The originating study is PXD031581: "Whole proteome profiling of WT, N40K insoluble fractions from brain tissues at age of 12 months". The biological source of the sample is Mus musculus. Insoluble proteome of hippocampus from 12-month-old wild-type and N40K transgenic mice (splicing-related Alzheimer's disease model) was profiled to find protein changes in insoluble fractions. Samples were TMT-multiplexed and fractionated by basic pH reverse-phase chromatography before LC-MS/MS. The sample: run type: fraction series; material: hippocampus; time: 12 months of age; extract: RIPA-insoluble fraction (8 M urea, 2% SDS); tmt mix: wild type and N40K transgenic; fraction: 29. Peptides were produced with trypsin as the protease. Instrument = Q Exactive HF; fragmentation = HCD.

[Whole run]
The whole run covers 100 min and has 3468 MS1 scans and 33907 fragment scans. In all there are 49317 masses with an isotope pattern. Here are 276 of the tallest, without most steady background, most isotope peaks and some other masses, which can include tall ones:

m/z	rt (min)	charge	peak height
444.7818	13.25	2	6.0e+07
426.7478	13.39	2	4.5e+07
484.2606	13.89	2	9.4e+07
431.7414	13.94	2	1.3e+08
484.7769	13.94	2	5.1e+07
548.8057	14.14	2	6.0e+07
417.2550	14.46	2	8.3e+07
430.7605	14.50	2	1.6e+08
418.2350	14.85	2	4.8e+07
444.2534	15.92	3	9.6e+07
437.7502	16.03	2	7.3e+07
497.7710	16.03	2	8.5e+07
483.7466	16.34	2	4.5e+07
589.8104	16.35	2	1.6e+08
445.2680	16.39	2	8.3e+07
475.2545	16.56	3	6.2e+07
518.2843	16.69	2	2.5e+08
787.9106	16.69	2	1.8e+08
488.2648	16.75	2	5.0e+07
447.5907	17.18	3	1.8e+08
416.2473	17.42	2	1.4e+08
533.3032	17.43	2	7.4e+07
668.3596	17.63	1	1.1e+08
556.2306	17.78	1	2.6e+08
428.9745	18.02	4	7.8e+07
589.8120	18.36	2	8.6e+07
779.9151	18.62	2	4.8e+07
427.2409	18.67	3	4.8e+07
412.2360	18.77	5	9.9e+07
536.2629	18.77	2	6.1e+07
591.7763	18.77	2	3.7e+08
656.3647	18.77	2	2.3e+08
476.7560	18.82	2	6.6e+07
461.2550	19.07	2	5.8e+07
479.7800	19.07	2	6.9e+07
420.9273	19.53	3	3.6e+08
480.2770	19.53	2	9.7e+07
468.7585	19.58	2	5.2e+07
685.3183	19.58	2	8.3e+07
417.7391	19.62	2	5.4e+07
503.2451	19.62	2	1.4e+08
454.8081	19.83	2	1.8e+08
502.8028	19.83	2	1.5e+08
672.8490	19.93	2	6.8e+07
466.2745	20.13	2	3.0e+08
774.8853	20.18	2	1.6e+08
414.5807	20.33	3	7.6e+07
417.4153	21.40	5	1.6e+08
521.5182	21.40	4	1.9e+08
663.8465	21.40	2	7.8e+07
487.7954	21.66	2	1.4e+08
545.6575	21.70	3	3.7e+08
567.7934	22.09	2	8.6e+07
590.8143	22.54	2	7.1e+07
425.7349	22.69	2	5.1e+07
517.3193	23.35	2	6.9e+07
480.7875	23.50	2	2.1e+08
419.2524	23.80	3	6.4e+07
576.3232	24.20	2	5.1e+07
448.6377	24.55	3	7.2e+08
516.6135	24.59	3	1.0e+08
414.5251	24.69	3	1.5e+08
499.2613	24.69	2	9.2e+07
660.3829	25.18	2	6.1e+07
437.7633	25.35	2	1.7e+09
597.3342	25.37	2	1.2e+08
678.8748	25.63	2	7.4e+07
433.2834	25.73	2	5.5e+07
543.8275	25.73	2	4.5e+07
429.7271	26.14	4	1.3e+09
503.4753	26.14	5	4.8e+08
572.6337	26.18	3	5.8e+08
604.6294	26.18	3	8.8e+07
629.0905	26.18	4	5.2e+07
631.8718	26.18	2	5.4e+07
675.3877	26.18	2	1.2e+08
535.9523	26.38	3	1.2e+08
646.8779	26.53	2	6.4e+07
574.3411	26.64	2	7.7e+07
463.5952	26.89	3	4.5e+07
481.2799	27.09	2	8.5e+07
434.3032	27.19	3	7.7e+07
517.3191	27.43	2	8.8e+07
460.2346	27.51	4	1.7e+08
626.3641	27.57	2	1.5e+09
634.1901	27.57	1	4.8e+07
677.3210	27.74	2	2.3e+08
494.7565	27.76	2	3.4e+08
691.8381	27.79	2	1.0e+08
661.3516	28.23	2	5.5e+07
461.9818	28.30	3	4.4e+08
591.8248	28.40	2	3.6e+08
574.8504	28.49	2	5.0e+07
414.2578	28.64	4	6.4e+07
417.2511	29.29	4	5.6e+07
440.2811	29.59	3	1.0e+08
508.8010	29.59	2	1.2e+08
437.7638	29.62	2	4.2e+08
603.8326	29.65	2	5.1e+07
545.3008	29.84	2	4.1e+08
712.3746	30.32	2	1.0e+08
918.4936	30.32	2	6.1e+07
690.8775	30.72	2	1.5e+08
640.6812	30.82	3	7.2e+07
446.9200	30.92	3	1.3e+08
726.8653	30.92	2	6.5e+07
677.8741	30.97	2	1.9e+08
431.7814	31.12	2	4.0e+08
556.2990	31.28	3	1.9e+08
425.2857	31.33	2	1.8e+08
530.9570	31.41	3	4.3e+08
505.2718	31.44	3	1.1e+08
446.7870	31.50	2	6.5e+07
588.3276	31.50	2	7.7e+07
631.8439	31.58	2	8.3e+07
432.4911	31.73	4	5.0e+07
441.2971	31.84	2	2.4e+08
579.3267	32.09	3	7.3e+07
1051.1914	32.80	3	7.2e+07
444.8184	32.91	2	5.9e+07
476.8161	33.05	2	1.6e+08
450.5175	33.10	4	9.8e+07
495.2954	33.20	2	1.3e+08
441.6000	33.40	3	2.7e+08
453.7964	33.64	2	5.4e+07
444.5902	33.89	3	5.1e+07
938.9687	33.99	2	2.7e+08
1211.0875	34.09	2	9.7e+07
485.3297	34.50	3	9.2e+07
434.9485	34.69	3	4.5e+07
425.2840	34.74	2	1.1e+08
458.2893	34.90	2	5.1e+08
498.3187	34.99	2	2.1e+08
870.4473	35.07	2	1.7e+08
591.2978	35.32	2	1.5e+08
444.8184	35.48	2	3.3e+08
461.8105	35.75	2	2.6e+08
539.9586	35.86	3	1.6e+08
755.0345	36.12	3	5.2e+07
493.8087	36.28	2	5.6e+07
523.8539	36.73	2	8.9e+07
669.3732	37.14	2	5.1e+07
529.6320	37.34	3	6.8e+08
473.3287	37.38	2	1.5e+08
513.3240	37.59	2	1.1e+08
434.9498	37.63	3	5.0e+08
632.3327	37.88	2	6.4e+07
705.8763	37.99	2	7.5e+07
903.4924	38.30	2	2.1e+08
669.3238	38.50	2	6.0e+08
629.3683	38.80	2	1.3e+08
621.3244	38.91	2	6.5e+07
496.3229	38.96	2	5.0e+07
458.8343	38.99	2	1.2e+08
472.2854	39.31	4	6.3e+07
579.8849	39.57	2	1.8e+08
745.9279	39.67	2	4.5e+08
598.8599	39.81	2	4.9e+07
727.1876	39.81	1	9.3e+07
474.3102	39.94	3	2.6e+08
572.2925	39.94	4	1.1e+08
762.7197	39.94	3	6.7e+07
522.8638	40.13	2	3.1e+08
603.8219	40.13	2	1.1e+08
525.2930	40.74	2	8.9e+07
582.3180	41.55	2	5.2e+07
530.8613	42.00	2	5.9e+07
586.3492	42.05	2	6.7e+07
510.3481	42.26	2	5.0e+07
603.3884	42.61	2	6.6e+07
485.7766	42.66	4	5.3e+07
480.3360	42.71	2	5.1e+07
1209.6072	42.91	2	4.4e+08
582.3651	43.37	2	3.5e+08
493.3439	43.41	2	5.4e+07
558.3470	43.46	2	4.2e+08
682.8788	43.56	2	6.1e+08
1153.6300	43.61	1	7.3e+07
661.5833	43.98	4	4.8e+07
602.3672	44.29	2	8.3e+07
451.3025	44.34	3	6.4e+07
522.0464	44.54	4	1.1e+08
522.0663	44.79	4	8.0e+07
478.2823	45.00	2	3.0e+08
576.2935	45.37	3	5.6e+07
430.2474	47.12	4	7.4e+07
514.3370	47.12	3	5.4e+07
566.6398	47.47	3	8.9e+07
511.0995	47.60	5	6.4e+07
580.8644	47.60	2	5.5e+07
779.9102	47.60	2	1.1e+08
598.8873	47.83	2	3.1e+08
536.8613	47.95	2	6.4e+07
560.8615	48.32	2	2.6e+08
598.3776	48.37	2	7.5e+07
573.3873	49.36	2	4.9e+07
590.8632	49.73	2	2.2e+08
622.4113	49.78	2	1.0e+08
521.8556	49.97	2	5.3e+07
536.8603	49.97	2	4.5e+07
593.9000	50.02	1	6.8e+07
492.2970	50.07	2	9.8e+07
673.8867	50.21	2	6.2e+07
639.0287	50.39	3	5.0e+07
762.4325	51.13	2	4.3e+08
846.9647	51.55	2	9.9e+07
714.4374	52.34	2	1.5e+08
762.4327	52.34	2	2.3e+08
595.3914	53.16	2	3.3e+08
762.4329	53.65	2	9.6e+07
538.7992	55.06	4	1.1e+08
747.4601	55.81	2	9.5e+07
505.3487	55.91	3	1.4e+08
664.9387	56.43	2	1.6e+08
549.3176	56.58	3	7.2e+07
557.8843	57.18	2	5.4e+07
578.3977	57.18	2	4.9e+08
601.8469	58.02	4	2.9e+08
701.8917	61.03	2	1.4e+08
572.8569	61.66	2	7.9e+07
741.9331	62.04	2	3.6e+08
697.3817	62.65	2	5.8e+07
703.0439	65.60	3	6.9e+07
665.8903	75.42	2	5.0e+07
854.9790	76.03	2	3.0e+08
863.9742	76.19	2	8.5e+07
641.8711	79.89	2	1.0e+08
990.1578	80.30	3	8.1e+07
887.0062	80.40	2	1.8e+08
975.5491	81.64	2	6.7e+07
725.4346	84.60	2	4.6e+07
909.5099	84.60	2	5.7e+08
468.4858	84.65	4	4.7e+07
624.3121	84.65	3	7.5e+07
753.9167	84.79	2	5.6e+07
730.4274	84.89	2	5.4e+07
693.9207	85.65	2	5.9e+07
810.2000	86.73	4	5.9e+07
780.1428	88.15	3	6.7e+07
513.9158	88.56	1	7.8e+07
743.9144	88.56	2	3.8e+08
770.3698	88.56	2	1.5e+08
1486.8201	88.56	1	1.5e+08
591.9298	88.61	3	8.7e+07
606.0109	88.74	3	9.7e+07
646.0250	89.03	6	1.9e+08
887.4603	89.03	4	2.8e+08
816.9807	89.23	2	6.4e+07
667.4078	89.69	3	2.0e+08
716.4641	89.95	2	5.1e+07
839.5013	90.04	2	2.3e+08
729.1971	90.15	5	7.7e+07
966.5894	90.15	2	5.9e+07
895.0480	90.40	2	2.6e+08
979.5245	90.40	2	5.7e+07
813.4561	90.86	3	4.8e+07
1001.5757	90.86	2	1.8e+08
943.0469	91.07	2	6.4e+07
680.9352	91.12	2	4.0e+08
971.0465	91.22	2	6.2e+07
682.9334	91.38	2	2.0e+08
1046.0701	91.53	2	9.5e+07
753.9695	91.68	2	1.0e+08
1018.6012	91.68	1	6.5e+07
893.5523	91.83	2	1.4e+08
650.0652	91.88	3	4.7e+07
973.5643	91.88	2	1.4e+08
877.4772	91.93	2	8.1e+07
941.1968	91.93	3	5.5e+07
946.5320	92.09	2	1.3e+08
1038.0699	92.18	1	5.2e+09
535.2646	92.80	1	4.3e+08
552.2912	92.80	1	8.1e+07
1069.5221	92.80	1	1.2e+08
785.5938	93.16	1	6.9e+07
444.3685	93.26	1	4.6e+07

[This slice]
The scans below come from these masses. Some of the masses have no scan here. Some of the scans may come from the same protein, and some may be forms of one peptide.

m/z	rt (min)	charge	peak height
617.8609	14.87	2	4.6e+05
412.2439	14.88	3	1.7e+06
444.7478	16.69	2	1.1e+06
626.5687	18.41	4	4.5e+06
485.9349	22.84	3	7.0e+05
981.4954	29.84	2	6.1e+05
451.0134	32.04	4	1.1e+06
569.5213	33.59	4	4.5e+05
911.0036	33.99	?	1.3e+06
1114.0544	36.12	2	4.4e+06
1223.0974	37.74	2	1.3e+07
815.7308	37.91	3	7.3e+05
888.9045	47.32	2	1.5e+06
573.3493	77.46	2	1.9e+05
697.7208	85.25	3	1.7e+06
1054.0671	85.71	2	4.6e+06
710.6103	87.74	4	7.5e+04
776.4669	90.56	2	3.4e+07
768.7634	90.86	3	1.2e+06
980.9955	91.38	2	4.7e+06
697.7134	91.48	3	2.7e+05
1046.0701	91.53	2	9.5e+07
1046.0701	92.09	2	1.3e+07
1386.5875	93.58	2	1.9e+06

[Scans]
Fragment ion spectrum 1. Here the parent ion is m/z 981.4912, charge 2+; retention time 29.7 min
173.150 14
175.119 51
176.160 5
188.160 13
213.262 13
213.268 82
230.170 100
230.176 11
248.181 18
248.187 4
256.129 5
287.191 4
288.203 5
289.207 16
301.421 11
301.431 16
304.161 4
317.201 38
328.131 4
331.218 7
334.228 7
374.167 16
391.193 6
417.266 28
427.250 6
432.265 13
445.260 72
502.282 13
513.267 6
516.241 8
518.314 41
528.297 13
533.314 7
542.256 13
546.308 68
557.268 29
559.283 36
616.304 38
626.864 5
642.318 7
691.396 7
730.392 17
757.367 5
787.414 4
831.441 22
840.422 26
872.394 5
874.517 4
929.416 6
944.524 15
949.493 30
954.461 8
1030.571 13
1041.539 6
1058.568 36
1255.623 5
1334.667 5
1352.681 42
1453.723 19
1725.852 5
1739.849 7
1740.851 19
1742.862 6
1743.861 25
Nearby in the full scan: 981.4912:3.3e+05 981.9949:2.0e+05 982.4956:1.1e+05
First choice: [+229.1629]-SQTPSTLNPTM[+15.9949]PASER
Probability correct: 65%
Could also be: [+229.1629]-SQTPSTLNP[+15.9949]TMPASER - 30%
The site of the modification is ambiguous.
Source protein: Ras/Rap GTPase-activating protein SynGAP (Syngap1, F6SEU4)
Ion assignments, assuming the first: {"y1": 175.119, "y2": 304.161, "y3": 391.193, "y5": 559.283, "b1": 317.201, "b2": 445.260, "b3": 546.308, "b5": 730.392, "b6": 831.441, "b7": 944.524, "b8": 1058.568, "y3-NH3": 374.167, "y5-NH3": 542.256, "y6-CH4SO": 642.318, "y8-CH4SO": 840.422, "y9-CH4SO": 954.461, "y10-H2O²⁺": 557.268, "y12-CH4SO": 1255.623, "y13-CH4SO": 1352.681, "y14-CH4SO": 1453.723, "b2-H2O": 427.250, "b3-H2O": 528.297, "b8-NH3": 1041.539, "a1": 289.207, "a2": 417.266, "a3": 518.314, "a8": 1030.571, "precursor-CH4SO²⁺": 949.493, "internal PAS": 256.129, "internal PSTLN": 513.267, "whole tag": 230.170}

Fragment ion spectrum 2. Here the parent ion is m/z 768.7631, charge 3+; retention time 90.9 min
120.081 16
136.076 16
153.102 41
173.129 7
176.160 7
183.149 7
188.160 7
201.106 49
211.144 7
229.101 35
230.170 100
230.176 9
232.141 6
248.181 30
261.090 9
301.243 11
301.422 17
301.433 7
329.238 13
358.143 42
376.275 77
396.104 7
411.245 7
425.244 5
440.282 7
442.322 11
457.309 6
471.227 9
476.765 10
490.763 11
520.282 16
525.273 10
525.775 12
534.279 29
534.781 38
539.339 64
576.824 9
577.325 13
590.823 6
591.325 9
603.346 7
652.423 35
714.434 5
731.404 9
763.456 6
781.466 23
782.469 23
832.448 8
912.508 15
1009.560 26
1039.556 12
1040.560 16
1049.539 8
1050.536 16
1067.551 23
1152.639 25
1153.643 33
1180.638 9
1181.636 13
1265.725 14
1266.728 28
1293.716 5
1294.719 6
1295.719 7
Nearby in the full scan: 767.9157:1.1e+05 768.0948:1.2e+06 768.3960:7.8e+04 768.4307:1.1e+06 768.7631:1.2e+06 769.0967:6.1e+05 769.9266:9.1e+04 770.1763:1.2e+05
First choice: [+229.1629]-ARYQTMSILPMELYK[+229.1629] via the M+2 peak
Probability correct: 99%
Source protein: Ras/Rap GTPase-activating protein SynGAP (Syngap1, F6SEU4)
Ion assignments: {"y1": 376.275, "y2": 539.339, "y3": 652.423, "y4": 781.466, "y5": 912.508, "y6": 1009.560, "b2": 457.309, "b5²⁺": 425.244, "b6²⁺": 490.763, "b7": 1067.551, "b7²⁺": 534.279, "b8": 1180.638, "b8²⁺": 590.823, "b9": 1293.716, "y4-H2O": 763.456, "b2-NH3": 440.282, "b3-NH3": 603.346, "b4-NH3": 731.404, "b5-NH3": 832.448, "b7-H2O": 1049.539, "b7-H2O²⁺": 525.273, "a7": 1039.556, "a8": 1152.639, "a9": 1265.725, "internal PME": 358.143, "internal LPME": 471.227, "Y immonium": 136.076, "whole tag": 230.170, "b7-H2O²⁺ isotope": 525.775, "b7²⁺ isotope": 534.781, "b8²⁺ isotope": 591.325, "y4 isotope": 782.469, "a7 isotope": 1040.560, "b7-H2O isotope": 1050.536, "a8 isotope": 1153.643, "b8 isotope": 1181.636, "a9 isotope": 1266.728, "b9 isotope": 1294.719, "b9 2nd isotope": 1295.719}

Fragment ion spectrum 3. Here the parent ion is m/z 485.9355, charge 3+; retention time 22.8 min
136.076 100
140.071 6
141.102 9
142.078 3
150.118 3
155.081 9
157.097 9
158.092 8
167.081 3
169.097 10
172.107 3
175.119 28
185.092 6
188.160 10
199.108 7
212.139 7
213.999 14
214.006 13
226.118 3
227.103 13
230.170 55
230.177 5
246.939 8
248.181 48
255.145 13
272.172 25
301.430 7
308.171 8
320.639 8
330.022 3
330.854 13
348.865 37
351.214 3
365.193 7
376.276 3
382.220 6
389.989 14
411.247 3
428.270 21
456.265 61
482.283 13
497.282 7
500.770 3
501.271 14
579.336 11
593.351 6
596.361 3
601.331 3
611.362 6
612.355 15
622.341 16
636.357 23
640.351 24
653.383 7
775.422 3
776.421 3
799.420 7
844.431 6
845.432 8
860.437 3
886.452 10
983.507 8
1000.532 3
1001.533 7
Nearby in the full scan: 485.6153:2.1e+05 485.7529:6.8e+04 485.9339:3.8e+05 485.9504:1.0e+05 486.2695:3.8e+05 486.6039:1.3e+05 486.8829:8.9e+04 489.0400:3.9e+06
First choice: [+229.1629]-PEPSYGPARPR
Probability correct: 99%
Source protein: Ras/Rap GTPase-activating protein SynGAP (Syngap1, F6SEU4)
Ion assignments: {"y1": 175.119, "y2": 272.172, "y3": 428.270, "y5": 596.361, "y6": 653.383, "y9": 1000.532, "y9²⁺": 500.770, "b2": 456.265, "b4": 640.351, "b6": 860.437, "y1-NH3": 158.092, "y2-NH3": 255.145, "y3-NH3": 411.247, "y4-NH3": 482.283, "y5-NH3": 579.336, "y6-NH3": 636.357, "y7-NH3": 799.420, "y8-NH3": 886.452, "y9-NH3": 983.507, "b4-H2O": 622.341, "a4": 612.355, "internal PA-CO": 141.102, "internal GP": 155.081, "internal PS-CO": 157.097, "internal PS-H2O": 167.081, "internal PA": 169.097, "internal PS": 185.092, "internal EP-CO": 199.108, "internal GPA": 226.118, "internal EP": 227.103, "internal GPAR": 382.220, "Y immonium": 136.076, "whole tag": 230.170}

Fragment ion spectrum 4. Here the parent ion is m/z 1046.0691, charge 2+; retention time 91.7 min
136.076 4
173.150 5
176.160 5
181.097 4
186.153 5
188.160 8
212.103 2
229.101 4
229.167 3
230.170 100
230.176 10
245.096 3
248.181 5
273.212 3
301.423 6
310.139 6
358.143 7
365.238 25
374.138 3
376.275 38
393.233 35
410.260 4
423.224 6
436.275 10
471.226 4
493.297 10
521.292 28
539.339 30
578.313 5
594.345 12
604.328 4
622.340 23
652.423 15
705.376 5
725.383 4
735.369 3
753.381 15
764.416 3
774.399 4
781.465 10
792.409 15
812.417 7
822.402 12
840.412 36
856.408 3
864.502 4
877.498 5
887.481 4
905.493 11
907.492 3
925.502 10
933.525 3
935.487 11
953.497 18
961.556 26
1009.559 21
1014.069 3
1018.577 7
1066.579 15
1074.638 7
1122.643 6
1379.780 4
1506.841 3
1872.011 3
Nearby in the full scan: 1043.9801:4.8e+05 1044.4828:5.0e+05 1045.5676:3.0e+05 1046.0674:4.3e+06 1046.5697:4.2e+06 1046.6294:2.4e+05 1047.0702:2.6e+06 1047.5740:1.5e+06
First choice: [+229.1629]-YQTMSILPM[+15.9949]ELYK[+229.1629]
Probability correct: 99%
Source protein: Ras/Rap GTPase-activating protein SynGAP (Syngap1, F6SEU4)
Ion assignments: {"y1": 376.275, "y2": 539.339, "y3": 652.423, "y4": 781.465, "b1": 393.233, "b2": 521.292, "b3": 622.340, "b4": 753.381, "b5": 840.412, "b6": 953.497, "b7": 1066.579, "y5-CH4SO": 864.502, "y6-CH4SO": 961.556, "y7-CH4SO": 1074.638, "y11-CH4SO": 1506.841, "b3-H2O": 604.328, "b4-H2O": 735.369, "b5-H2O": 822.402, "b6-H2O": 935.487, "a1": 365.238, "a2": 493.297, "a3": 594.345, "a4": 725.383, "a5": 812.417, "a6": 925.502, "precursor-CH4SO²⁺": 1014.069, "internal PM[+15.9949]": 245.096, "internal PM[+15.9949]E": 374.138, "Y immonium": 136.076, "whole tag": 230.170}

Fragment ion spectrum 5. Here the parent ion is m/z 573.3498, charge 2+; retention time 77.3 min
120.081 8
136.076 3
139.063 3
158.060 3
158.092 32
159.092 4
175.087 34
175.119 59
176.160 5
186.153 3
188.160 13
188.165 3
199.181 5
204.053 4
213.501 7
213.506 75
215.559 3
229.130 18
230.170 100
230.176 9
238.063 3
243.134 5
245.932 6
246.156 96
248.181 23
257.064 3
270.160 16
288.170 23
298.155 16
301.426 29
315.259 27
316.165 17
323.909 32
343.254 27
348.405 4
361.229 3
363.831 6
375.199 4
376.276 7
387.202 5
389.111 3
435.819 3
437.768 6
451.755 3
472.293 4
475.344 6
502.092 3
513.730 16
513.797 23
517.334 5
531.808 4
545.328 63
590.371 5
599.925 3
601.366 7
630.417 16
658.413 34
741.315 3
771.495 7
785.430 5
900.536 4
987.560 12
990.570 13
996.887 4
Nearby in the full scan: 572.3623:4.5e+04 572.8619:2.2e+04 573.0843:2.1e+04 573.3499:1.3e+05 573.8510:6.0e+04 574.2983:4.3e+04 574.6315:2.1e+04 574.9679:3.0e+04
First choice: [+229.1629]-LW[+15.9949]IIEAR
Probability correct: 90%
Source protein: Ras/Rap GTPase-activating protein SynGAP (Syngap1, F6SEU4)
Ion assignments: {"y1": 175.119, "y2": 246.156, "y3": 375.199, "y5": 601.366, "b1": 343.254, "b2": 545.328, "b3": 658.413, "b4": 771.495, "b5": 900.536, "y1-NH3": 158.092, "y2-NH3": 229.130, "y6-H2O": 785.430, "a1": 315.259, "a2": 517.334, "a3": 630.417, "internal IE": 243.134, "internal W[+15.9949]I-CO": 288.170, "internal W[+15.9949]I": 316.165, "W immonium": 159.092, "whole tag": 230.170}

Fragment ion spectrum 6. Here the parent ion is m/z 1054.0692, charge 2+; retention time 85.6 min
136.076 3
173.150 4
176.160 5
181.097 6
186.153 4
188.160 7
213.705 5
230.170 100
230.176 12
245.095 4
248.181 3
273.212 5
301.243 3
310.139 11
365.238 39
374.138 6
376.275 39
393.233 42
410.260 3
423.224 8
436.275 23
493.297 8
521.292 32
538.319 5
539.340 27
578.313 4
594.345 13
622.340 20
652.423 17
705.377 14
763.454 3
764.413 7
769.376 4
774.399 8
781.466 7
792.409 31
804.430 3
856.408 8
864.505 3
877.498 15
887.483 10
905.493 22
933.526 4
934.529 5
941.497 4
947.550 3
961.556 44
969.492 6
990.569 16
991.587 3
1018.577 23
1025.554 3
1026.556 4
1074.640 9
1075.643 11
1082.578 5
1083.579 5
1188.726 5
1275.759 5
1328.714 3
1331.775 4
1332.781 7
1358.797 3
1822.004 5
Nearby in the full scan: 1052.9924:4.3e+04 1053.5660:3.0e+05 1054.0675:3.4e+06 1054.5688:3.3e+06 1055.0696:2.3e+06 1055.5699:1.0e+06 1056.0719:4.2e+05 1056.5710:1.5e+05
Against scan 4, this peptide measures about 16.00 Da heavier. The peaks in common include scan 4's b1, b2, b3, y1, y2, y3 and y4. Shifted by that mass: that scan's b4 to 769.376, b5 to 856.408, b6 to 969.492, b7 to 1082.578.
First choice: [+229.1629]-YQTM[+15.9949]SILPM[+15.9949]ELYK[+229.1629]
Probability correct: 99%
Source protein: Ras/Rap GTPase-activating protein SynGAP (Syngap1, F6SEU4)
Ion assignments: {"y1": 376.275, "y2": 539.340, "y3": 652.423, "y4": 781.466, "y6": 1025.554, "b1": 393.233, "b2": 521.292, "b3": 622.340, "b4": 769.376, "b5": 856.408, "b6": 969.492, "b7": 1082.578, "y4-H2O": 763.454, "y5-CH4SO": 864.505, "y6-CH4SO": 961.556, "y7-CH4SO": 1074.640, "b4-CH4SO": 705.377, "b5-CH4SO": 792.409, "b6-CH4SO": 905.493, "b7-CH4SO": 1018.577, "a1": 365.238, "a2": 493.297, "a3": 594.345, "a6": 941.497, "internal PM[+15.9949]E": 374.138, "Y immonium": 136.076, "whole tag": 230.170, "y6 isotope": 1026.556, "y7-CH4SO isotope": 1075.643, "b7 isotope": 1083.579}

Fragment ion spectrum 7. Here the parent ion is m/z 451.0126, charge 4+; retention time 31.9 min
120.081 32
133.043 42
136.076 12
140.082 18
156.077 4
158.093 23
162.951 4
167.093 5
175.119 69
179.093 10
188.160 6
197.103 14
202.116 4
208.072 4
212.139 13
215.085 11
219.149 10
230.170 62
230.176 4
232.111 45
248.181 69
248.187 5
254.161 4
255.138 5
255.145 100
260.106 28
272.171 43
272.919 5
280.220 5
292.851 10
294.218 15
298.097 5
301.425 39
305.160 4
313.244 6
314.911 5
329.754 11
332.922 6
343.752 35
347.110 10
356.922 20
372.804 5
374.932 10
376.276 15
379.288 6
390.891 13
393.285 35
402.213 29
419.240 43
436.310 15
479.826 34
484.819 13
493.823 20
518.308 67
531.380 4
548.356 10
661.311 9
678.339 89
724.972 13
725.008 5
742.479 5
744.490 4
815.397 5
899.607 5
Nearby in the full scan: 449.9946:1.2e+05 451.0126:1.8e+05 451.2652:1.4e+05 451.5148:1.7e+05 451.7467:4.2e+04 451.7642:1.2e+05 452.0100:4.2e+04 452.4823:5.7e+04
First choice: [+229.1629]-K[+229.1629]VVNSHC[+57.0215]VFPR
Probability correct: 99%
Source protein: Ras/Rap GTPase-activating protein SynGAP (Syngap1, F6SEU4)
Ion assignments: {"y1": 175.119, "y2": 272.171, "y3": 419.240, "y4": 518.308, "y5": 678.339, "y6": 815.397, "b1²⁺": 294.218, "b2²⁺": 343.752, "b3²⁺": 393.285, "b4": 899.607, "b5²⁺": 493.823, "y1-NH3": 158.093, "y2-H2O": 254.161, "y2-NH3": 255.145, "y3-NH3": 402.213, "y5-NH3": 661.311, "b5-H2O²⁺": 484.819, "internal C[+57.0215]V-CO": 232.111, "internal C[+57.0215]V": 260.106, "internal HC[+57.0215]": 298.097, "F immonium": 120.081, "C(cam) immonium": 133.043, "whole tag": 230.170}

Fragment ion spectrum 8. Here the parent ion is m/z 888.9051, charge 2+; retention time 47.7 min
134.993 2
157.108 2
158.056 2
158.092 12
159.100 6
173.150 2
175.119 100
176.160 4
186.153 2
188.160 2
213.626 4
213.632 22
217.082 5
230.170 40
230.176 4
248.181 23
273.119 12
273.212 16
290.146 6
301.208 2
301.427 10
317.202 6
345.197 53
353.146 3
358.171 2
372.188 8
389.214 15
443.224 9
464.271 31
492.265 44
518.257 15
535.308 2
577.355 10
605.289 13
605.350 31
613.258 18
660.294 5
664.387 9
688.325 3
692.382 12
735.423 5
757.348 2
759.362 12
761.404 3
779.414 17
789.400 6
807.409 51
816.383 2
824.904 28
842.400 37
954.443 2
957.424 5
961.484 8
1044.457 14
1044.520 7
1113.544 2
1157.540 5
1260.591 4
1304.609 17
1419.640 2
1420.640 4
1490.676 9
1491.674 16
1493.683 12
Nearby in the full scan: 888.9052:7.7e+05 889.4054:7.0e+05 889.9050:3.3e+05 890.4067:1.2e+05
First choice: [+229.1629]-DFLSDM[+15.9949]AM[+15.9949]SEVDR
Probability correct: 99%
Source protein: Ras/Rap GTPase-activating protein SynGAP (Syngap1, F6SEU4)
Ion assignments: {"y1": 175.119, "y2": 290.146, "y3": 389.214, "y4": 518.257, "y5": 605.289, "b1": 345.197, "b2": 492.265, "b3": 605.350, "b4": 692.382, "b5": 807.409, "b6": 954.443, "y1-H2O": 157.108, "y1-NH3": 158.092, "y2-NH3": 273.119, "y3-NH3": 372.188, "y6-CH4SO": 688.325, "y7-CH4SO": 759.362, "b5-H2O": 789.400, "b7-CH4SO": 961.484, "a1": 317.202, "a2": 464.271, "a3": 577.355, "a4": 664.387, "a5": 779.414, "internal SE": 217.082, "whole tag": 230.170}

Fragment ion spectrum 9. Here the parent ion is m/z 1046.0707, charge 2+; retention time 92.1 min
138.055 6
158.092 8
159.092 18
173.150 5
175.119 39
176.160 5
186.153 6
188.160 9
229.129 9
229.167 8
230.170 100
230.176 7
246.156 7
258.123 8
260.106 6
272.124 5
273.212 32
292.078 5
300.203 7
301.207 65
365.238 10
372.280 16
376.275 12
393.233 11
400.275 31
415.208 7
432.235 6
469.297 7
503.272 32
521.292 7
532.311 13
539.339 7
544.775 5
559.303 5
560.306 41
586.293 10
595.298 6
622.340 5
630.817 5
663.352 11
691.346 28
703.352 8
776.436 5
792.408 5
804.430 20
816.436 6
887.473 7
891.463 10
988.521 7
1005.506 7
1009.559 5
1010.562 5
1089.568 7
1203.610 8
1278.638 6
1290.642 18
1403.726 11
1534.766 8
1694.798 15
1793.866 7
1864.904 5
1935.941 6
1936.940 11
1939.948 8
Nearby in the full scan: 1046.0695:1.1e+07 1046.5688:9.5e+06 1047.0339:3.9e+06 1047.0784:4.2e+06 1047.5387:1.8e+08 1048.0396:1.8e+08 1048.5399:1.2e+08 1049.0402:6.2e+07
Same precursor as scan 4 and at about the same time. A modification may sit on another residue here, which would move the fragments between the two sites. Recurring here: scan 4's b1, b2, b3, y1 and y2.
First choice: [+229.1629]-YQTM[+15.9949]SILPMELYK[+229.1629]
Probability correct: 90%
Source protein: Ras/Rap GTPase-activating protein SynGAP (Syngap1, F6SEU4)
Ion assignments: {"y1": 376.275, "y2": 539.339, "y6": 1009.559, "b1": 393.233, "b2": 521.292, "b3": 622.340, "b5-CH4SO": 792.408, "a1": 365.238, "whole tag": 230.170, "y6 isotope": 1010.562}

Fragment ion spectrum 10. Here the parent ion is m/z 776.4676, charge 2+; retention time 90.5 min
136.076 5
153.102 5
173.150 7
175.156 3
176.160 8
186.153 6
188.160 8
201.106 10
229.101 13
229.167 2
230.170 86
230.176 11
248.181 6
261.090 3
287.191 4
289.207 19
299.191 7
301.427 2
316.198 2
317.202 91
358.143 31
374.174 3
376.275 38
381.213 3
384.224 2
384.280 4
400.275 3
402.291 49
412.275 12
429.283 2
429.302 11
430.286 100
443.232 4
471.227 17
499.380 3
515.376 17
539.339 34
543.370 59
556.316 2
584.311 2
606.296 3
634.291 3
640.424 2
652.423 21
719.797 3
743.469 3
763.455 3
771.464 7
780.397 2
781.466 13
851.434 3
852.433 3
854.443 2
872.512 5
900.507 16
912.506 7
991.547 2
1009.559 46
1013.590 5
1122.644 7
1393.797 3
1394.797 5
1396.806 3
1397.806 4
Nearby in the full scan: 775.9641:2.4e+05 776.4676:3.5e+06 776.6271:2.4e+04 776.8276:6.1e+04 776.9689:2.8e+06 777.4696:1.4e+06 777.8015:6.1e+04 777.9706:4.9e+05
Relative to scan 4, the neutral mass is about 539.20 Da lighter. The peaks in common include scan 4's y1, y2, y3 and y4.
First choice: [+229.1629]-SILPMELYK[+229.1629]
Probability correct: 99%
Source protein: Ras/Rap GTPase-activating protein SynGAP (Syngap1, F6SEU4)
Ion assignments: {"y1": 376.275, "y2": 539.339, "y3": 652.423, "y4": 781.466, "y5": 912.506, "y6": 1009.559, "y7": 1122.644, "b1": 317.202, "b2": 430.286, "b3": 543.370, "b4": 640.424, "b5": 771.464, "b6": 900.507, "b7": 1013.590, "y4-H2O": 763.455, "y6-H2O": 991.547, "b2-H2O": 412.275, "a1": 289.207, "a2": 402.291, "a3": 515.376, "a5": 743.469, "a6": 872.512, "internal PM-CO": 201.106, "internal PM": 229.101, "internal ME": 261.090, "internal PME": 358.143, "internal MEL": 374.174, "internal LPME": 471.227, "internal PMELY": 634.291, "Y immonium": 136.076, "whole tag": 230.170}

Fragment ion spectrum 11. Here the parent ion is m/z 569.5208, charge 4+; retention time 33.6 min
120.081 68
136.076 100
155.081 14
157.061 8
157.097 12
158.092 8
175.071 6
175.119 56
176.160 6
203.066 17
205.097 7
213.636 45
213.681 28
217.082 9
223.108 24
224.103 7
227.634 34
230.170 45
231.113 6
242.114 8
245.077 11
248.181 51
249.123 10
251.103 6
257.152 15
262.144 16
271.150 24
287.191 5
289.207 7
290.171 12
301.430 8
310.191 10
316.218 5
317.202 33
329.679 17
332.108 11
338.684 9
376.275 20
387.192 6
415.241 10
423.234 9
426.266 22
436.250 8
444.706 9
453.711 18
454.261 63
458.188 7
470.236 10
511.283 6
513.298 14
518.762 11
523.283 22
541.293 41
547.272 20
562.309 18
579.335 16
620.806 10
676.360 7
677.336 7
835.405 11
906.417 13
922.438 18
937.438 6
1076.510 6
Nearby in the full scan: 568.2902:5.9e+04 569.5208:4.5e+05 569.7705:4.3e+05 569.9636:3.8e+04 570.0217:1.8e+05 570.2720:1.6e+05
First choice: [+229.1629]-SHSYSDEFGPSGTDFTRR
Probability correct: 99%
Source protein: Ras/Rap GTPase-activating protein SynGAP (Syngap1, F6SEU4)
Ion assignments: {"y1": 175.119, "y4": 579.335, "y4²⁺": 290.171, "y8²⁺": 470.236, "y9²⁺": 518.762, "y10²⁺": 547.272, "y11²⁺": 620.806, "b1": 317.202, "b2": 454.261, "b2²⁺": 227.634, "b3": 541.293, "b3²⁺": 271.150, "b6": 906.417, "b6²⁺": 453.711, "y1-NH3": 158.092, "y3-NH3": 415.241, "y4-NH3": 562.309, "y5-NH3": 677.336, "y7-NH3": 835.405, "y8-NH3": 922.438, "y10-NH3": 1076.510, "b2-H2O": 436.250, "b3-H2O": 523.283, "b3-H2O²⁺": 262.144, "b5-H2O²⁺": 387.192, "b6-H2O²⁺": 444.706, "a1": 289.207, "a2": 426.266, "a3": 513.298, "internal GP": 155.081, "internal SD-CO": 175.071, "internal SD": 203.066, "internal FG": 205.097, "internal TD": 217.082, "internal SY-CO": 223.108, "internal GPS-H2O": 224.103, "internal FT-H2O": 231.113, "internal GPS": 242.114, "internal DE": 245.077, "internal FT": 249.123, "internal SY": 251.103, "internal SDE": 332.108, "internal PSGTD": 458.188, "F immonium": 120.081, "Y immonium": 136.076, "whole tag": 230.170}

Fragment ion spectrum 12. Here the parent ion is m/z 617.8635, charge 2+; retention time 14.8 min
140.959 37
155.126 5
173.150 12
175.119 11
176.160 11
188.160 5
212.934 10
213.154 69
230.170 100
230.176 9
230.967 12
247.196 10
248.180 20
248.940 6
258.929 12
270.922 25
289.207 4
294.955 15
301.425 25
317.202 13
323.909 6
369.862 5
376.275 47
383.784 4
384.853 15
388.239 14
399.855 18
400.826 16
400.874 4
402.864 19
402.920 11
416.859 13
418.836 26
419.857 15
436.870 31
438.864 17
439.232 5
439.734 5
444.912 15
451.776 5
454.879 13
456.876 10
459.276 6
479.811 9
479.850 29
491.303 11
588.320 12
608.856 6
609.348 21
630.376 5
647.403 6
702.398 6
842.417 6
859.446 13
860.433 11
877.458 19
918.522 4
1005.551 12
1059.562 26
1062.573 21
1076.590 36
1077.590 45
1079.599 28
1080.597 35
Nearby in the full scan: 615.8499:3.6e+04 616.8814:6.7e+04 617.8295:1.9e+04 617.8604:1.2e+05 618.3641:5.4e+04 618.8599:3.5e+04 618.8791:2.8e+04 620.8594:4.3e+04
First choice: [+229.1629]-SAAERDK[+229.1629]
Probability correct: 99%
Source protein: Ras/Rap GTPase-activating protein SynGAP (Syngap1, F6SEU4) (or a close relative)
Ion assignments: {"y1": 376.275, "y2": 491.303, "y3": 647.403, "y6": 918.522, "b1": 317.202, "b2": 388.239, "b3": 459.276, "b4": 588.320, "b6": 859.446, "y3-NH3": 630.376, "b6-NH3": 842.417, "a1": 289.207, "precursor-H2O²⁺": 608.856, "precursor-NH3²⁺": 609.348, "whole tag": 230.170}

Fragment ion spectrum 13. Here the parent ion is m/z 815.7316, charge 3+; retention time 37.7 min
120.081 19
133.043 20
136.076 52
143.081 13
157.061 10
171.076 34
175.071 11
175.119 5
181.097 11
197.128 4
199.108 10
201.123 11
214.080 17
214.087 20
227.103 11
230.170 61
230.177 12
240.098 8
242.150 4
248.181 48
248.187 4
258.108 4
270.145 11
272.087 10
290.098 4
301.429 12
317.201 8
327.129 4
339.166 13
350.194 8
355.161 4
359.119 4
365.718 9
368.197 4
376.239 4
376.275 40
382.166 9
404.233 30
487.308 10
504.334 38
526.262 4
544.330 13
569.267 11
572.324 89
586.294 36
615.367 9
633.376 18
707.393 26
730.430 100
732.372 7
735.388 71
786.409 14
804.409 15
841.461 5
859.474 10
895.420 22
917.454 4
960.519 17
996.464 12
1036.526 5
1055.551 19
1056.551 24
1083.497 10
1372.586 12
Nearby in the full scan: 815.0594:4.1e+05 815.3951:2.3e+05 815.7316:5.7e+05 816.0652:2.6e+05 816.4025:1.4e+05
First choice: [+229.1629]-SSPAYC[+57.0215]TSSSDITEPEQK[+229.1629]
Probability correct: 99%
Source protein: Ras/Rap GTPase-activating protein SynGAP (Syngap1, F6SEU4)
Ion assignments: {"y1": 376.275, "y2": 504.334, "y3": 633.376, "y4": 730.430, "y4²⁺": 365.718, "y5": 859.474, "y6": 960.519, "b1": 317.201, "b2": 404.233, "b4": 572.324, "b5": 735.388, "b6": 895.420, "b7": 996.464, "b8": 1083.497, "b11": 1372.586, "y2-NH3": 487.308, "y3-H2O": 615.367, "y5-H2O": 841.461, "a2": 376.239, "a4": 544.330, "a5": 707.393, "internal SS-H2O": 157.061, "internal SS": 175.071, "internal EP-CO": 199.108, "internal EP": 227.103, "internal EQ-H2O": 240.098, "internal EQ": 258.108, "internal SSD-H2O": 272.087, "internal SSD": 290.098, "internal PEQ": 355.161, "C(cam) immonium": 133.043, "Y immonium": 136.076, "whole tag": 230.170}

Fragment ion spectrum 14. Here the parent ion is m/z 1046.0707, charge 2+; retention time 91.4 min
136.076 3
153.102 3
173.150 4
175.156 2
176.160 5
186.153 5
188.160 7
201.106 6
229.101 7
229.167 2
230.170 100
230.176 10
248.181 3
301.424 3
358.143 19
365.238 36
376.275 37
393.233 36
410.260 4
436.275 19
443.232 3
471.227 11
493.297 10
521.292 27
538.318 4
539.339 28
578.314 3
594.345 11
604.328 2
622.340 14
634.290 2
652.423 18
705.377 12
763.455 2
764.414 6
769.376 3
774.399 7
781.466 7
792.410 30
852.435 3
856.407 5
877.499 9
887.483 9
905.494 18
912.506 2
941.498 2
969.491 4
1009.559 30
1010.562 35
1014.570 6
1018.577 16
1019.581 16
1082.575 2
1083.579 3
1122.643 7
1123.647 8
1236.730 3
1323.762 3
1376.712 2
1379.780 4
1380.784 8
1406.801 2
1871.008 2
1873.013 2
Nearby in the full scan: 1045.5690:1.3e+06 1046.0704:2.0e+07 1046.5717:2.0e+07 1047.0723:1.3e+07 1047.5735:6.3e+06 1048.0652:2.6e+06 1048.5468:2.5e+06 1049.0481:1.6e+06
The same precursor as scan 9. Recurring here: that scan's b1, b2, b3, y1, y2 and y6.
First choice: [+229.1629]-YQTM[+15.9949]SILPMELYK[+229.1629]
Probability correct: 99%
Source protein: Ras/Rap GTPase-activating protein SynGAP (Syngap1, F6SEU4)
Ion assignments: {"y1": 376.275, "y2": 539.339, "y3": 652.423, "y4": 781.466, "y5": 912.506, "y6": 1009.559, "y7": 1122.643, "b1": 393.233, "b2": 521.292, "b3": 622.340, "b4": 769.376, "b5": 856.407, "b6": 969.491, "b7": 1082.575, "y4-H2O": 763.455, "b3-H2O": 604.328, "b4-CH4SO": 705.377, "b5-CH4SO": 792.410, "b6-CH4SO": 905.494, "b7-CH4SO": 1018.577, "a1": 365.238, "a2": 493.297, "a3": 594.345, "a6": 941.498, "internal PME": 358.143, "internal LPME": 471.227, "internal PMELY": 634.290, "Y immonium": 136.076, "whole tag": 230.170, "y6 isotope": 1010.562, "b7-CH4SO isotope": 1019.581, "b7 isotope": 1083.579, "y7 isotope": 1123.647}

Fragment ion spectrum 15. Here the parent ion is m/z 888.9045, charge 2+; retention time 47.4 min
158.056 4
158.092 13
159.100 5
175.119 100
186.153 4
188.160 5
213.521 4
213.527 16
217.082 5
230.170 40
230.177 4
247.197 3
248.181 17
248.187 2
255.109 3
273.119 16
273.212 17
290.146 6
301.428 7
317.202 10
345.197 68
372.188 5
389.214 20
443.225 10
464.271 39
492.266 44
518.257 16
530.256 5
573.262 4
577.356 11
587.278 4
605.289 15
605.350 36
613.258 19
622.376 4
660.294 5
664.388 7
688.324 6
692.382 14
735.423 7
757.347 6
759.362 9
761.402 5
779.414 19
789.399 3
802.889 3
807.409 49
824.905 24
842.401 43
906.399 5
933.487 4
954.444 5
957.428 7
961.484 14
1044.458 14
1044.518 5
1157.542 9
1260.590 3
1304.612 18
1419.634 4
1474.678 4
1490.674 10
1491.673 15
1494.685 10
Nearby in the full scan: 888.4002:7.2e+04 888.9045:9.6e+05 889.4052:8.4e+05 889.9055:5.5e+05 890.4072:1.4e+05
The same precursor as scan 8 and at about the same time. Recurring here: that scan's b4, b5, b6, y1, y2, y3, y4 and y5.
First choice: [+229.1629]-DFLSDM[+15.9949]AM[+15.9949]SEVDR
Probability correct: 99%
Source protein: Ras/Rap GTPase-activating protein SynGAP (Syngap1, F6SEU4)
Ion assignments: {"y1": 175.119, "y2": 290.146, "y3": 389.214, "y4": 518.257, "y5": 605.289, "b1": 345.197, "b2": 492.266, "b3": 605.350, "b4": 692.382, "b5": 807.409, "b6": 954.444, "y1-NH3": 158.092, "y2-NH3": 273.119, "y3-NH3": 372.188, "y5-H2O": 587.278, "y6-CH4SO": 688.324, "y7-CH4SO": 759.362, "y8-CH4SO": 906.399, "b5-H2O": 789.399, "b7-CH4SO": 961.484, "a1": 317.202, "a2": 464.271, "a3": 577.356, "a4": 664.388, "a5": 779.414, "internal SE": 217.082, "whole tag": 230.170}

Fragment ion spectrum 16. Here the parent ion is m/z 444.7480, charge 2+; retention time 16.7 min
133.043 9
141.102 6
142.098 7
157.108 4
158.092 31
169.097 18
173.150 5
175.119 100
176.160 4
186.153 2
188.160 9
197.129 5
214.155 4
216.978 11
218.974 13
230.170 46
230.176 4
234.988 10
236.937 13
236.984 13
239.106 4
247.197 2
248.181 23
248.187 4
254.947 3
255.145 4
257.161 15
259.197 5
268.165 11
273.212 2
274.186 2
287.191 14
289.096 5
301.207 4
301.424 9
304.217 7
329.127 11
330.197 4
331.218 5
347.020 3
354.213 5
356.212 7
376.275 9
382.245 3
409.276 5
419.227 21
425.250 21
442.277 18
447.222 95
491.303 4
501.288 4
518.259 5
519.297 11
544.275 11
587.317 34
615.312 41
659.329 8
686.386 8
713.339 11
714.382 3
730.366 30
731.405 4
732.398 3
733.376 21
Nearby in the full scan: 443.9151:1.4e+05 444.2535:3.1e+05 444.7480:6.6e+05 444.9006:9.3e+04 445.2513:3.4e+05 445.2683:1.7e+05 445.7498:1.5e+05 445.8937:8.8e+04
First choice: [+229.1629]-GGCPAVR
Probability correct: 95%
Source protein: Ras/Rap GTPase-activating protein SynGAP (Syngap1, F6SEU4)
Ion assignments: {"y1": 175.119, "y2": 274.186, "y4": 442.277, "b1": 287.191, "b3": 447.222, "b4": 544.275, "b5": 615.312, "b6": 714.382, "y1-H2O": 157.108, "y1-NH3": 158.092, "y2-NH3": 257.161, "y4-NH3": 425.250, "a1": 259.197, "a3": 419.227, "a5": 587.317, "a6": 686.386, "internal PA-CO": 141.102, "internal PA": 169.097, "internal PAV": 268.165, "internal GCPA": 329.127, "whole tag": 230.170}

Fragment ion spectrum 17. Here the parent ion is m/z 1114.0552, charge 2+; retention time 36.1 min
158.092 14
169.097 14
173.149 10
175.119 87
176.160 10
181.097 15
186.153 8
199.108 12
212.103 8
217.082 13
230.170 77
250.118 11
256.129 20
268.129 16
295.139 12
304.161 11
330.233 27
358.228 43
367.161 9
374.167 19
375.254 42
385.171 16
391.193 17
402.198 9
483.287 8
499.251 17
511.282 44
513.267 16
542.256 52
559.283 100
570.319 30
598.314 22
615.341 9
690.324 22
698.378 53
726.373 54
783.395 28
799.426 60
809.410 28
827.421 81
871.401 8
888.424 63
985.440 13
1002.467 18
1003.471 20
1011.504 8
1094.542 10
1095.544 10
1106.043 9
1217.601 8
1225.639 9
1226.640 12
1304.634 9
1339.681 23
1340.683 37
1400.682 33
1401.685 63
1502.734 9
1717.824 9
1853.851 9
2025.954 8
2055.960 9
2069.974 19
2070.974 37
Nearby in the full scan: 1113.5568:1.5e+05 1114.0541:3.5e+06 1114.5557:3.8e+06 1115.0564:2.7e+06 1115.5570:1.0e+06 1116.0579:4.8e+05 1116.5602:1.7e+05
First choice: [+229.1629]-QH[+15.9949]SQTPSTLNPTMPASER
Probability correct: 75%
Source protein: Ras/Rap GTPase-activating protein SynGAP (Syngap1, F6SEU4), if the peptide is right
Ion assignments: {"y1": 175.119, "y2": 304.161, "y3": 391.193, "y5": 559.283, "y6": 690.324, "y8": 888.424, "y9": 1002.467, "y13": 1400.682, "b1": 358.228, "b2": 511.282, "b3": 598.314, "b4": 726.373, "b5": 827.421, "b7": 1011.504, "b9": 1225.639, "b10": 1339.681, "y1-NH3": 158.092, "y3-NH3": 374.167, "y5-NH3": 542.256, "y8-NH3": 871.401, "y9-NH3": 985.440, "b5-H2O": 809.410, "b8-H2O": 1094.542, "a1": 330.233, "a2": 483.287, "a3": 570.319, "a4": 698.378, "a5": 799.426, "internal PA": 169.097, "internal TP-H2O": 181.097, "internal TP": 199.108, "internal NP": 212.103, "internal SE": 217.082, "internal PAS": 256.129, "internal PASE": 385.171, "internal PSTLN": 513.267, "whole tag": 230.170, "y9 isotope": 1003.471, "b8-H2O isotope": 1095.544, "b9 isotope": 1226.640, "b10 isotope": 1340.683}

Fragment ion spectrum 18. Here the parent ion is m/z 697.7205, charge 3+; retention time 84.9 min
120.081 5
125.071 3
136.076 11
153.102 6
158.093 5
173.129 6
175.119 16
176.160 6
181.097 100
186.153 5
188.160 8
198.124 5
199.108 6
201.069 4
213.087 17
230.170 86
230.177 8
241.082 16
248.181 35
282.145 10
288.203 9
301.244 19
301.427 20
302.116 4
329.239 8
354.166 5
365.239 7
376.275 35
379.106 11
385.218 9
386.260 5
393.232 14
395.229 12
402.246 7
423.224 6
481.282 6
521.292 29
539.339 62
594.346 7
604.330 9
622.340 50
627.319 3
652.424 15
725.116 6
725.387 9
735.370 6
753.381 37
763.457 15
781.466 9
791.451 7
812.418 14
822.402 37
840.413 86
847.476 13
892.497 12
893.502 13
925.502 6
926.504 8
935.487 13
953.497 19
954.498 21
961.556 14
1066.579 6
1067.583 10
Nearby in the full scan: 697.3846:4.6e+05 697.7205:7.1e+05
Same neutral mass as scan 9, at another charge, but 7 min earlier. A modification may sit on another residue here, which would move the fragments between the two sites. Shared peaks include scan 9's b1, b2, b3, y1 and y2.
First choice: [+229.1629]-YQTMSILPM[+15.9949]ELYK[+229.1629]
Probability correct: 90%
Source protein: Ras/Rap GTPase-activating protein SynGAP (Syngap1, F6SEU4)
Ion assignments: {"y1": 376.275, "y2": 539.339, "y3": 652.424, "y4": 781.466, "b1": 393.232, "b2": 521.292, "b3": 622.340, "b4": 753.381, "b5": 840.413, "b6": 953.497, "b7": 1066.579, "y4-H2O": 763.457, "y6-CH4SO": 961.556, "b3-H2O": 604.330, "b4-H2O": 735.370, "b5-H2O": 822.402, "b6-H2O": 935.487, "a1": 365.239, "a3": 594.346, "a4": 725.387, "a5": 812.418, "a6": 925.502, "Y immonium": 136.076, "whole tag": 230.170, "b6 isotope": 954.498}

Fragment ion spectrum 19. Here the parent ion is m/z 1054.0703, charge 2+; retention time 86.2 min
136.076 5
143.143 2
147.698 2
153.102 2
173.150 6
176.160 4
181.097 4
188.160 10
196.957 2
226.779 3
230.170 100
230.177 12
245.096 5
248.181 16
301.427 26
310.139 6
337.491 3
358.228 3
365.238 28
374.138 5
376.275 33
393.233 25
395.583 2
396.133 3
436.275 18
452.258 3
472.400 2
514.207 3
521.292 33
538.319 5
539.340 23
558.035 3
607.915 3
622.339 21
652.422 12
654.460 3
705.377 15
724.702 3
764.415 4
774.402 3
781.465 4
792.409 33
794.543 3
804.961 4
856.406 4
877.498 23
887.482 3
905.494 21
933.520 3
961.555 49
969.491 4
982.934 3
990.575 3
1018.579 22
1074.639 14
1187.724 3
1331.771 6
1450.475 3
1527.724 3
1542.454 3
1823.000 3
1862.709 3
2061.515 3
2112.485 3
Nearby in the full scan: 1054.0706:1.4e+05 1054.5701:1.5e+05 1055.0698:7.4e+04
Same precursor as scan 6. Recurring here: scan 6's b2, b3, b5, b6, y1, y2, y3 and y4.
First choice: [+229.1629]-YQTM[+15.9949]SILPM[+15.9949]ELYK[+229.1629]
Probability correct: 99%
Source protein: Ras/Rap GTPase-activating protein SynGAP (Syngap1, F6SEU4)
Ion assignments: {"y1": 376.275, "y2": 539.340, "y3": 652.422, "y4": 781.465, "b1": 393.233, "b2": 521.292, "b3": 622.339, "b5": 856.406, "b6": 969.491, "y6-CH4SO": 961.555, "y7-CH4SO": 1074.639, "y8-CH4SO": 1187.724, "b4-CH4SO": 705.377, "b5-CH4SO": 792.409, "b6-CH4SO": 905.494, "b7-CH4SO": 1018.579, "a1": 365.238, "internal PM[+15.9949]E": 374.138, "Y immonium": 136.076, "whole tag": 230.170}

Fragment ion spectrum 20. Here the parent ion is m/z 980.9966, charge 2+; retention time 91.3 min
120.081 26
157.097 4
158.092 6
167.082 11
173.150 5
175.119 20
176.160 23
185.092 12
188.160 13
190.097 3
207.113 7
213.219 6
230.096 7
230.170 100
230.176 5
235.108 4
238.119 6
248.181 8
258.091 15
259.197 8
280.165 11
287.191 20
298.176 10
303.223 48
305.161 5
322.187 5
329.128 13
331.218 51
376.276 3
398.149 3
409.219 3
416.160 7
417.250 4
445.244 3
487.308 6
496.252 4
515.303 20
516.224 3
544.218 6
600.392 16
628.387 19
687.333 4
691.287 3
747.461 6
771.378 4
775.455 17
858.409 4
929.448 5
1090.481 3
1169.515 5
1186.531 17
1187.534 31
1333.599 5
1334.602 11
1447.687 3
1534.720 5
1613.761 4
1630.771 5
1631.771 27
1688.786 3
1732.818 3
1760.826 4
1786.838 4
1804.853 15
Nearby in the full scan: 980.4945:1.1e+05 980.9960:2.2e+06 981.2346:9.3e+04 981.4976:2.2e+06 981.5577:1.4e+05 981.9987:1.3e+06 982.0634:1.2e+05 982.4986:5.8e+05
First choice: [+229.1629]-TPSLFPC[+57.0215]ASGAFSSFR
Probability correct: 99%
Source protein: Galectin-3-binding protein (Lgals3bp, Q07797)
Ion assignments: {"y1": 175.119, "y2": 322.187, "y3": 409.219, "y4": 496.252, "y7": 771.378, "y8": 858.409, "y9": 929.448, "y11": 1186.531, "y12": 1333.599, "y15": 1630.771, "b1": 331.218, "b3": 515.303, "b4": 628.387, "b5": 775.455, "y1-NH3": 158.092, "y2-NH3": 305.161, "y11-NH3": 1169.515, "a1": 303.223, "a3": 487.308, "a4": 600.392, "a5": 747.461, "internal PSL-H2O": 280.165, "internal PSL": 298.176, "internal PC[+57.0215]A": 329.128, "internal PC[+57.0215]AS": 416.160, "internal PSLF": 445.244, "internal PC[+57.0215]ASGA": 544.218, "F immonium": 120.081, "whole tag": 230.170}

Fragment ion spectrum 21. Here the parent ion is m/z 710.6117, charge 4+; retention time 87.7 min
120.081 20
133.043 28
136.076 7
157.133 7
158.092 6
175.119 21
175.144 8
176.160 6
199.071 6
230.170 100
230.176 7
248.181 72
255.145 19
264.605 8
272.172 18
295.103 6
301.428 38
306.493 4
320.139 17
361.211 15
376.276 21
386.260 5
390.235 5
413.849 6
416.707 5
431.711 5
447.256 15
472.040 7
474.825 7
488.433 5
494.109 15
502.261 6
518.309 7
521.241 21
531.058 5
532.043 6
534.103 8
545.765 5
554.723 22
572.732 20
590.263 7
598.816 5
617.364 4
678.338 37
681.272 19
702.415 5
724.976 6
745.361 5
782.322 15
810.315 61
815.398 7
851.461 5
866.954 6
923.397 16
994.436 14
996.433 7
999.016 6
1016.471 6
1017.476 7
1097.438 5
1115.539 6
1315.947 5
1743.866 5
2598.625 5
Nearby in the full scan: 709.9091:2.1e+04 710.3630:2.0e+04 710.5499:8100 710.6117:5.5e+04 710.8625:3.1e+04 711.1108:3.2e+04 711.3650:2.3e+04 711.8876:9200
First choice: [+229.1629]-MC[+57.0215]C[+57.0215]ELALC[+57.0215]K[+229.1629]VVNSHC[+57.0215]VFPR via the M+1 peak
Probability correct: 99%
Source protein: Ras/Rap GTPase-activating protein SynGAP (Syngap1, F6SEU4)
Ion assignments: {"y1": 175.119, "y2": 272.172, "y4": 518.309, "y5": 678.338, "y6": 815.398, "y8": 1016.471, "y9": 1115.539, "b1": 361.211, "b2": 521.241, "b3": 681.272, "b4": 810.315, "b5": 923.397, "b6": 994.436, "y1-NH3": 158.092, "y2-NH3": 255.145, "a4": 782.322, "internal C[+57.0215]K[+229.1629]V": 617.364, "internal ALC[+57.0215]K[+229.1629]": 702.415, "F immonium": 120.081, "C(cam) immonium": 133.043, "whole tag": 230.170, "y8 isotope": 1017.476}

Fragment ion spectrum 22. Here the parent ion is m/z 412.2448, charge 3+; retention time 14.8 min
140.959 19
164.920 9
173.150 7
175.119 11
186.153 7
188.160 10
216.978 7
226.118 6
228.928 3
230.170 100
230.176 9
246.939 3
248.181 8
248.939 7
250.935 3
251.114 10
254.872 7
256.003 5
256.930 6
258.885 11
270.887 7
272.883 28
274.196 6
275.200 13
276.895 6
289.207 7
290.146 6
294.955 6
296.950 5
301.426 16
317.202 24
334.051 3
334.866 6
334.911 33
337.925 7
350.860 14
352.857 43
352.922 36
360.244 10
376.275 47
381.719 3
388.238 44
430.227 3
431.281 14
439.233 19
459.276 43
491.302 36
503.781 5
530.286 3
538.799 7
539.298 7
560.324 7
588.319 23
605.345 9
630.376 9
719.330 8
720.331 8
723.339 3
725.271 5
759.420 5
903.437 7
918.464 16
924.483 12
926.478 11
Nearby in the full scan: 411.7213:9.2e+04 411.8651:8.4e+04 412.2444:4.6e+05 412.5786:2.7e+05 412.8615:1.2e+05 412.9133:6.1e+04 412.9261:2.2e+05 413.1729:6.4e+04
The same neutral mass as scan 12, in a different charge state and at about the same time. Recurring here: scan 12's b1, b2, b3, b4, y1 and y2.
First choice: [+229.1629]-SAAERDK[+229.1629]
Probability correct: 98%
Source protein: Ras/Rap GTPase-activating protein SynGAP (Syngap1, F6SEU4) (or a close relative)
Ion assignments: {"y1": 376.275, "y2": 491.302, "b1": 317.202, "b2": 388.238, "b3": 459.276, "b4": 588.319, "b6²⁺": 430.227, "y3-NH3": 630.376, "y4-NH3": 759.420, "a1": 289.207, "a2": 360.244, "a3": 431.281, "a4": 560.324, "whole tag": 230.170}

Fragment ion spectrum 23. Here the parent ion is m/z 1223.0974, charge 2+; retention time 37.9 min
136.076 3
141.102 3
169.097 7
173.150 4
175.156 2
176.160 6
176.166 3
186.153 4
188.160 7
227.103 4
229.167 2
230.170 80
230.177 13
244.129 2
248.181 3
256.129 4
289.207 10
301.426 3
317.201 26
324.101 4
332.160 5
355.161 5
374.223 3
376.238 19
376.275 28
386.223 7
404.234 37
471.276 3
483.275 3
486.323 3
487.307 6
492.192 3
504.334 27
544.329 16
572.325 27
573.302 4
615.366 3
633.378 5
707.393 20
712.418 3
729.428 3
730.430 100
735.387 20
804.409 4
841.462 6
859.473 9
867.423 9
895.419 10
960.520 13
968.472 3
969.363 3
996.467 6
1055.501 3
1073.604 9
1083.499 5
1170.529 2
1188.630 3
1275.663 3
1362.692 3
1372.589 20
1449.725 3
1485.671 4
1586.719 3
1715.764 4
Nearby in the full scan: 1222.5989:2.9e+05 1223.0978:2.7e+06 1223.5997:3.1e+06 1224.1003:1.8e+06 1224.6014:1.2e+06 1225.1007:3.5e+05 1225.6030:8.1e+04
Same neutral mass as scan 13, at another charge and at about the same time. The peaks in common include scan 13's b8, b11, y1, y2, y3, y4, y5 and y6.
First choice: [+229.1629]-SSPAYC[+57.0215]TSSSDITEPEQK[+229.1629]
Probability correct: 99%
Source protein: Ras/Rap GTPase-activating protein SynGAP (Syngap1, F6SEU4)
Ion assignments: {"y1": 376.275, "y2": 504.334, "y3": 633.378, "y4": 730.430, "y5": 859.473, "y6": 960.520, "y7": 1073.604, "y8": 1188.630, "y9": 1275.663, "y10": 1362.692, "y11": 1449.725, "b1": 317.201, "b2": 404.234, "b4": 572.325, "b5": 735.387, "b6": 895.419, "b7": 996.467, "b8": 1083.499, "b9": 1170.529, "b11": 1372.589, "b12": 1485.671, "b13": 1586.719, "b14": 1715.764, "y2-H2O": 486.323, "y2-NH3": 487.307, "y3-H2O": 615.366, "y4-H2O": 712.418, "y5-H2O": 841.462, "b2-H2O": 386.223, "b3-H2O": 483.275, "a1": 289.207, "a2": 376.238, "a4": 544.329, "a5": 707.393, "a6": 867.423, "a7": 968.472, "a8": 1055.501, "internal PA-CO": 141.102, "internal PA": 169.097, "internal EP": 227.103, "internal SPA": 256.129, "internal YC[+57.0215]": 324.101, "internal PAY": 332.160, "internal PEQ": 355.161, "internal PAYC[+57.0215]": 492.192, "Y immonium": 136.076, "whole tag": 230.170}

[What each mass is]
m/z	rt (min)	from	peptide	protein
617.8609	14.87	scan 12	[+229.1629]-SAAERDK[+229.1629]	Syngap1 (or a close relative)
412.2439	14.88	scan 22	[+229.1629]-SAAERDK[+229.1629]	Syngap1 (or a close relative)
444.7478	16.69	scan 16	[+229.1629]-GGCPAVR	Syngap1
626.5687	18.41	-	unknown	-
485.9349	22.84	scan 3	[+229.1629]-PEPSYGPARPR	Syngap1
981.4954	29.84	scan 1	[+229.1629]-SQTPSTLNPTM[+15.9949]PASER (site uncertain)	Syngap1
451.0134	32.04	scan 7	[+229.1629]-K[+229.1629]VVNSHC[+57.0215]VFPR	Syngap1
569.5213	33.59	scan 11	[+229.1629]-SHSYSDEFGPSGTDFTRR	Syngap1
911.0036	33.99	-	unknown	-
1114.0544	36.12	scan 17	[+229.1629]-QH[+15.9949]SQTPSTLNPTMPASER (uncertain)	Syngap1, if the peptide is right
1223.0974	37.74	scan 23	[+229.1629]-SSPAYC[+57.0215]TSSSDITEPEQK[+229.1629]	Syngap1
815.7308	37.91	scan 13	[+229.1629]-SSPAYC[+57.0215]TSSSDITEPEQK[+229.1629]	Syngap1
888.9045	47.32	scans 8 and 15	[+229.1629]-DFLSDM[+15.9949]AM[+15.9949]SEVDR	Syngap1
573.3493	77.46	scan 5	[+229.1629]-LW[+15.9949]IIEAR	Syngap1
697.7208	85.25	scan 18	[+229.1629]-YQTMSILPM[+15.9949]ELYK[+229.1629]	Syngap1
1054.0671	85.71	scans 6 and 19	[+229.1629]-YQTM[+15.9949]SILPM[+15.9949]ELYK[+229.1629]	Syngap1
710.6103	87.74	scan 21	[+229.1629]-MC[+57.0215]C[+57.0215]ELALC[+57.0215]K[+229.1629]VVNSHC[+57.0215]VFPR via the M+1 peak	Syngap1
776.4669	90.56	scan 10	[+229.1629]-SILPMELYK[+229.1629]	Syngap1
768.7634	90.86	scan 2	[+229.1629]-ARYQTMSILPMELYK[+229.1629] via the M+2 peak	Syngap1
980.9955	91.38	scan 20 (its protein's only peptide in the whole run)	[+229.1629]-TPSLFPC[+57.0215]ASGAFSSFR	Lgals3bp (rests on one peptide)
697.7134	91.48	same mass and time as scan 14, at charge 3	[+229.1629]-YQTM[+15.9949]SILPMELYK[+229.1629]	Syngap1
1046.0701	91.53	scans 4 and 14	[+229.1629]-YQTM[+15.9949]SILPMELYK[+229.1629]	Syngap1
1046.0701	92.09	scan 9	[+229.1629]-YQTM[+15.9949]SILPMELYK[+229.1629]	Syngap1
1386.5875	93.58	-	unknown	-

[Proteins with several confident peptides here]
- Scans 1, 2, 3, 4, 5, 6, 7, 8, 9, 10, 11, 12, 13, 14, 15, 16, 18, 19, 21, 22 and 23: 13 peptides of Ras/Rap GTPase-activating protein SynGAP (Syngap1, F6SEU4). These scans cover residues 235-241, 266-272, 395-401, 404-418, 463-475, 545-563, 816-833, 1003-1020, 1092-1102 and 1135-1150 of its 1340 residues. 1 of the peptides could also come from a close relative. Scan 17 may belong here too.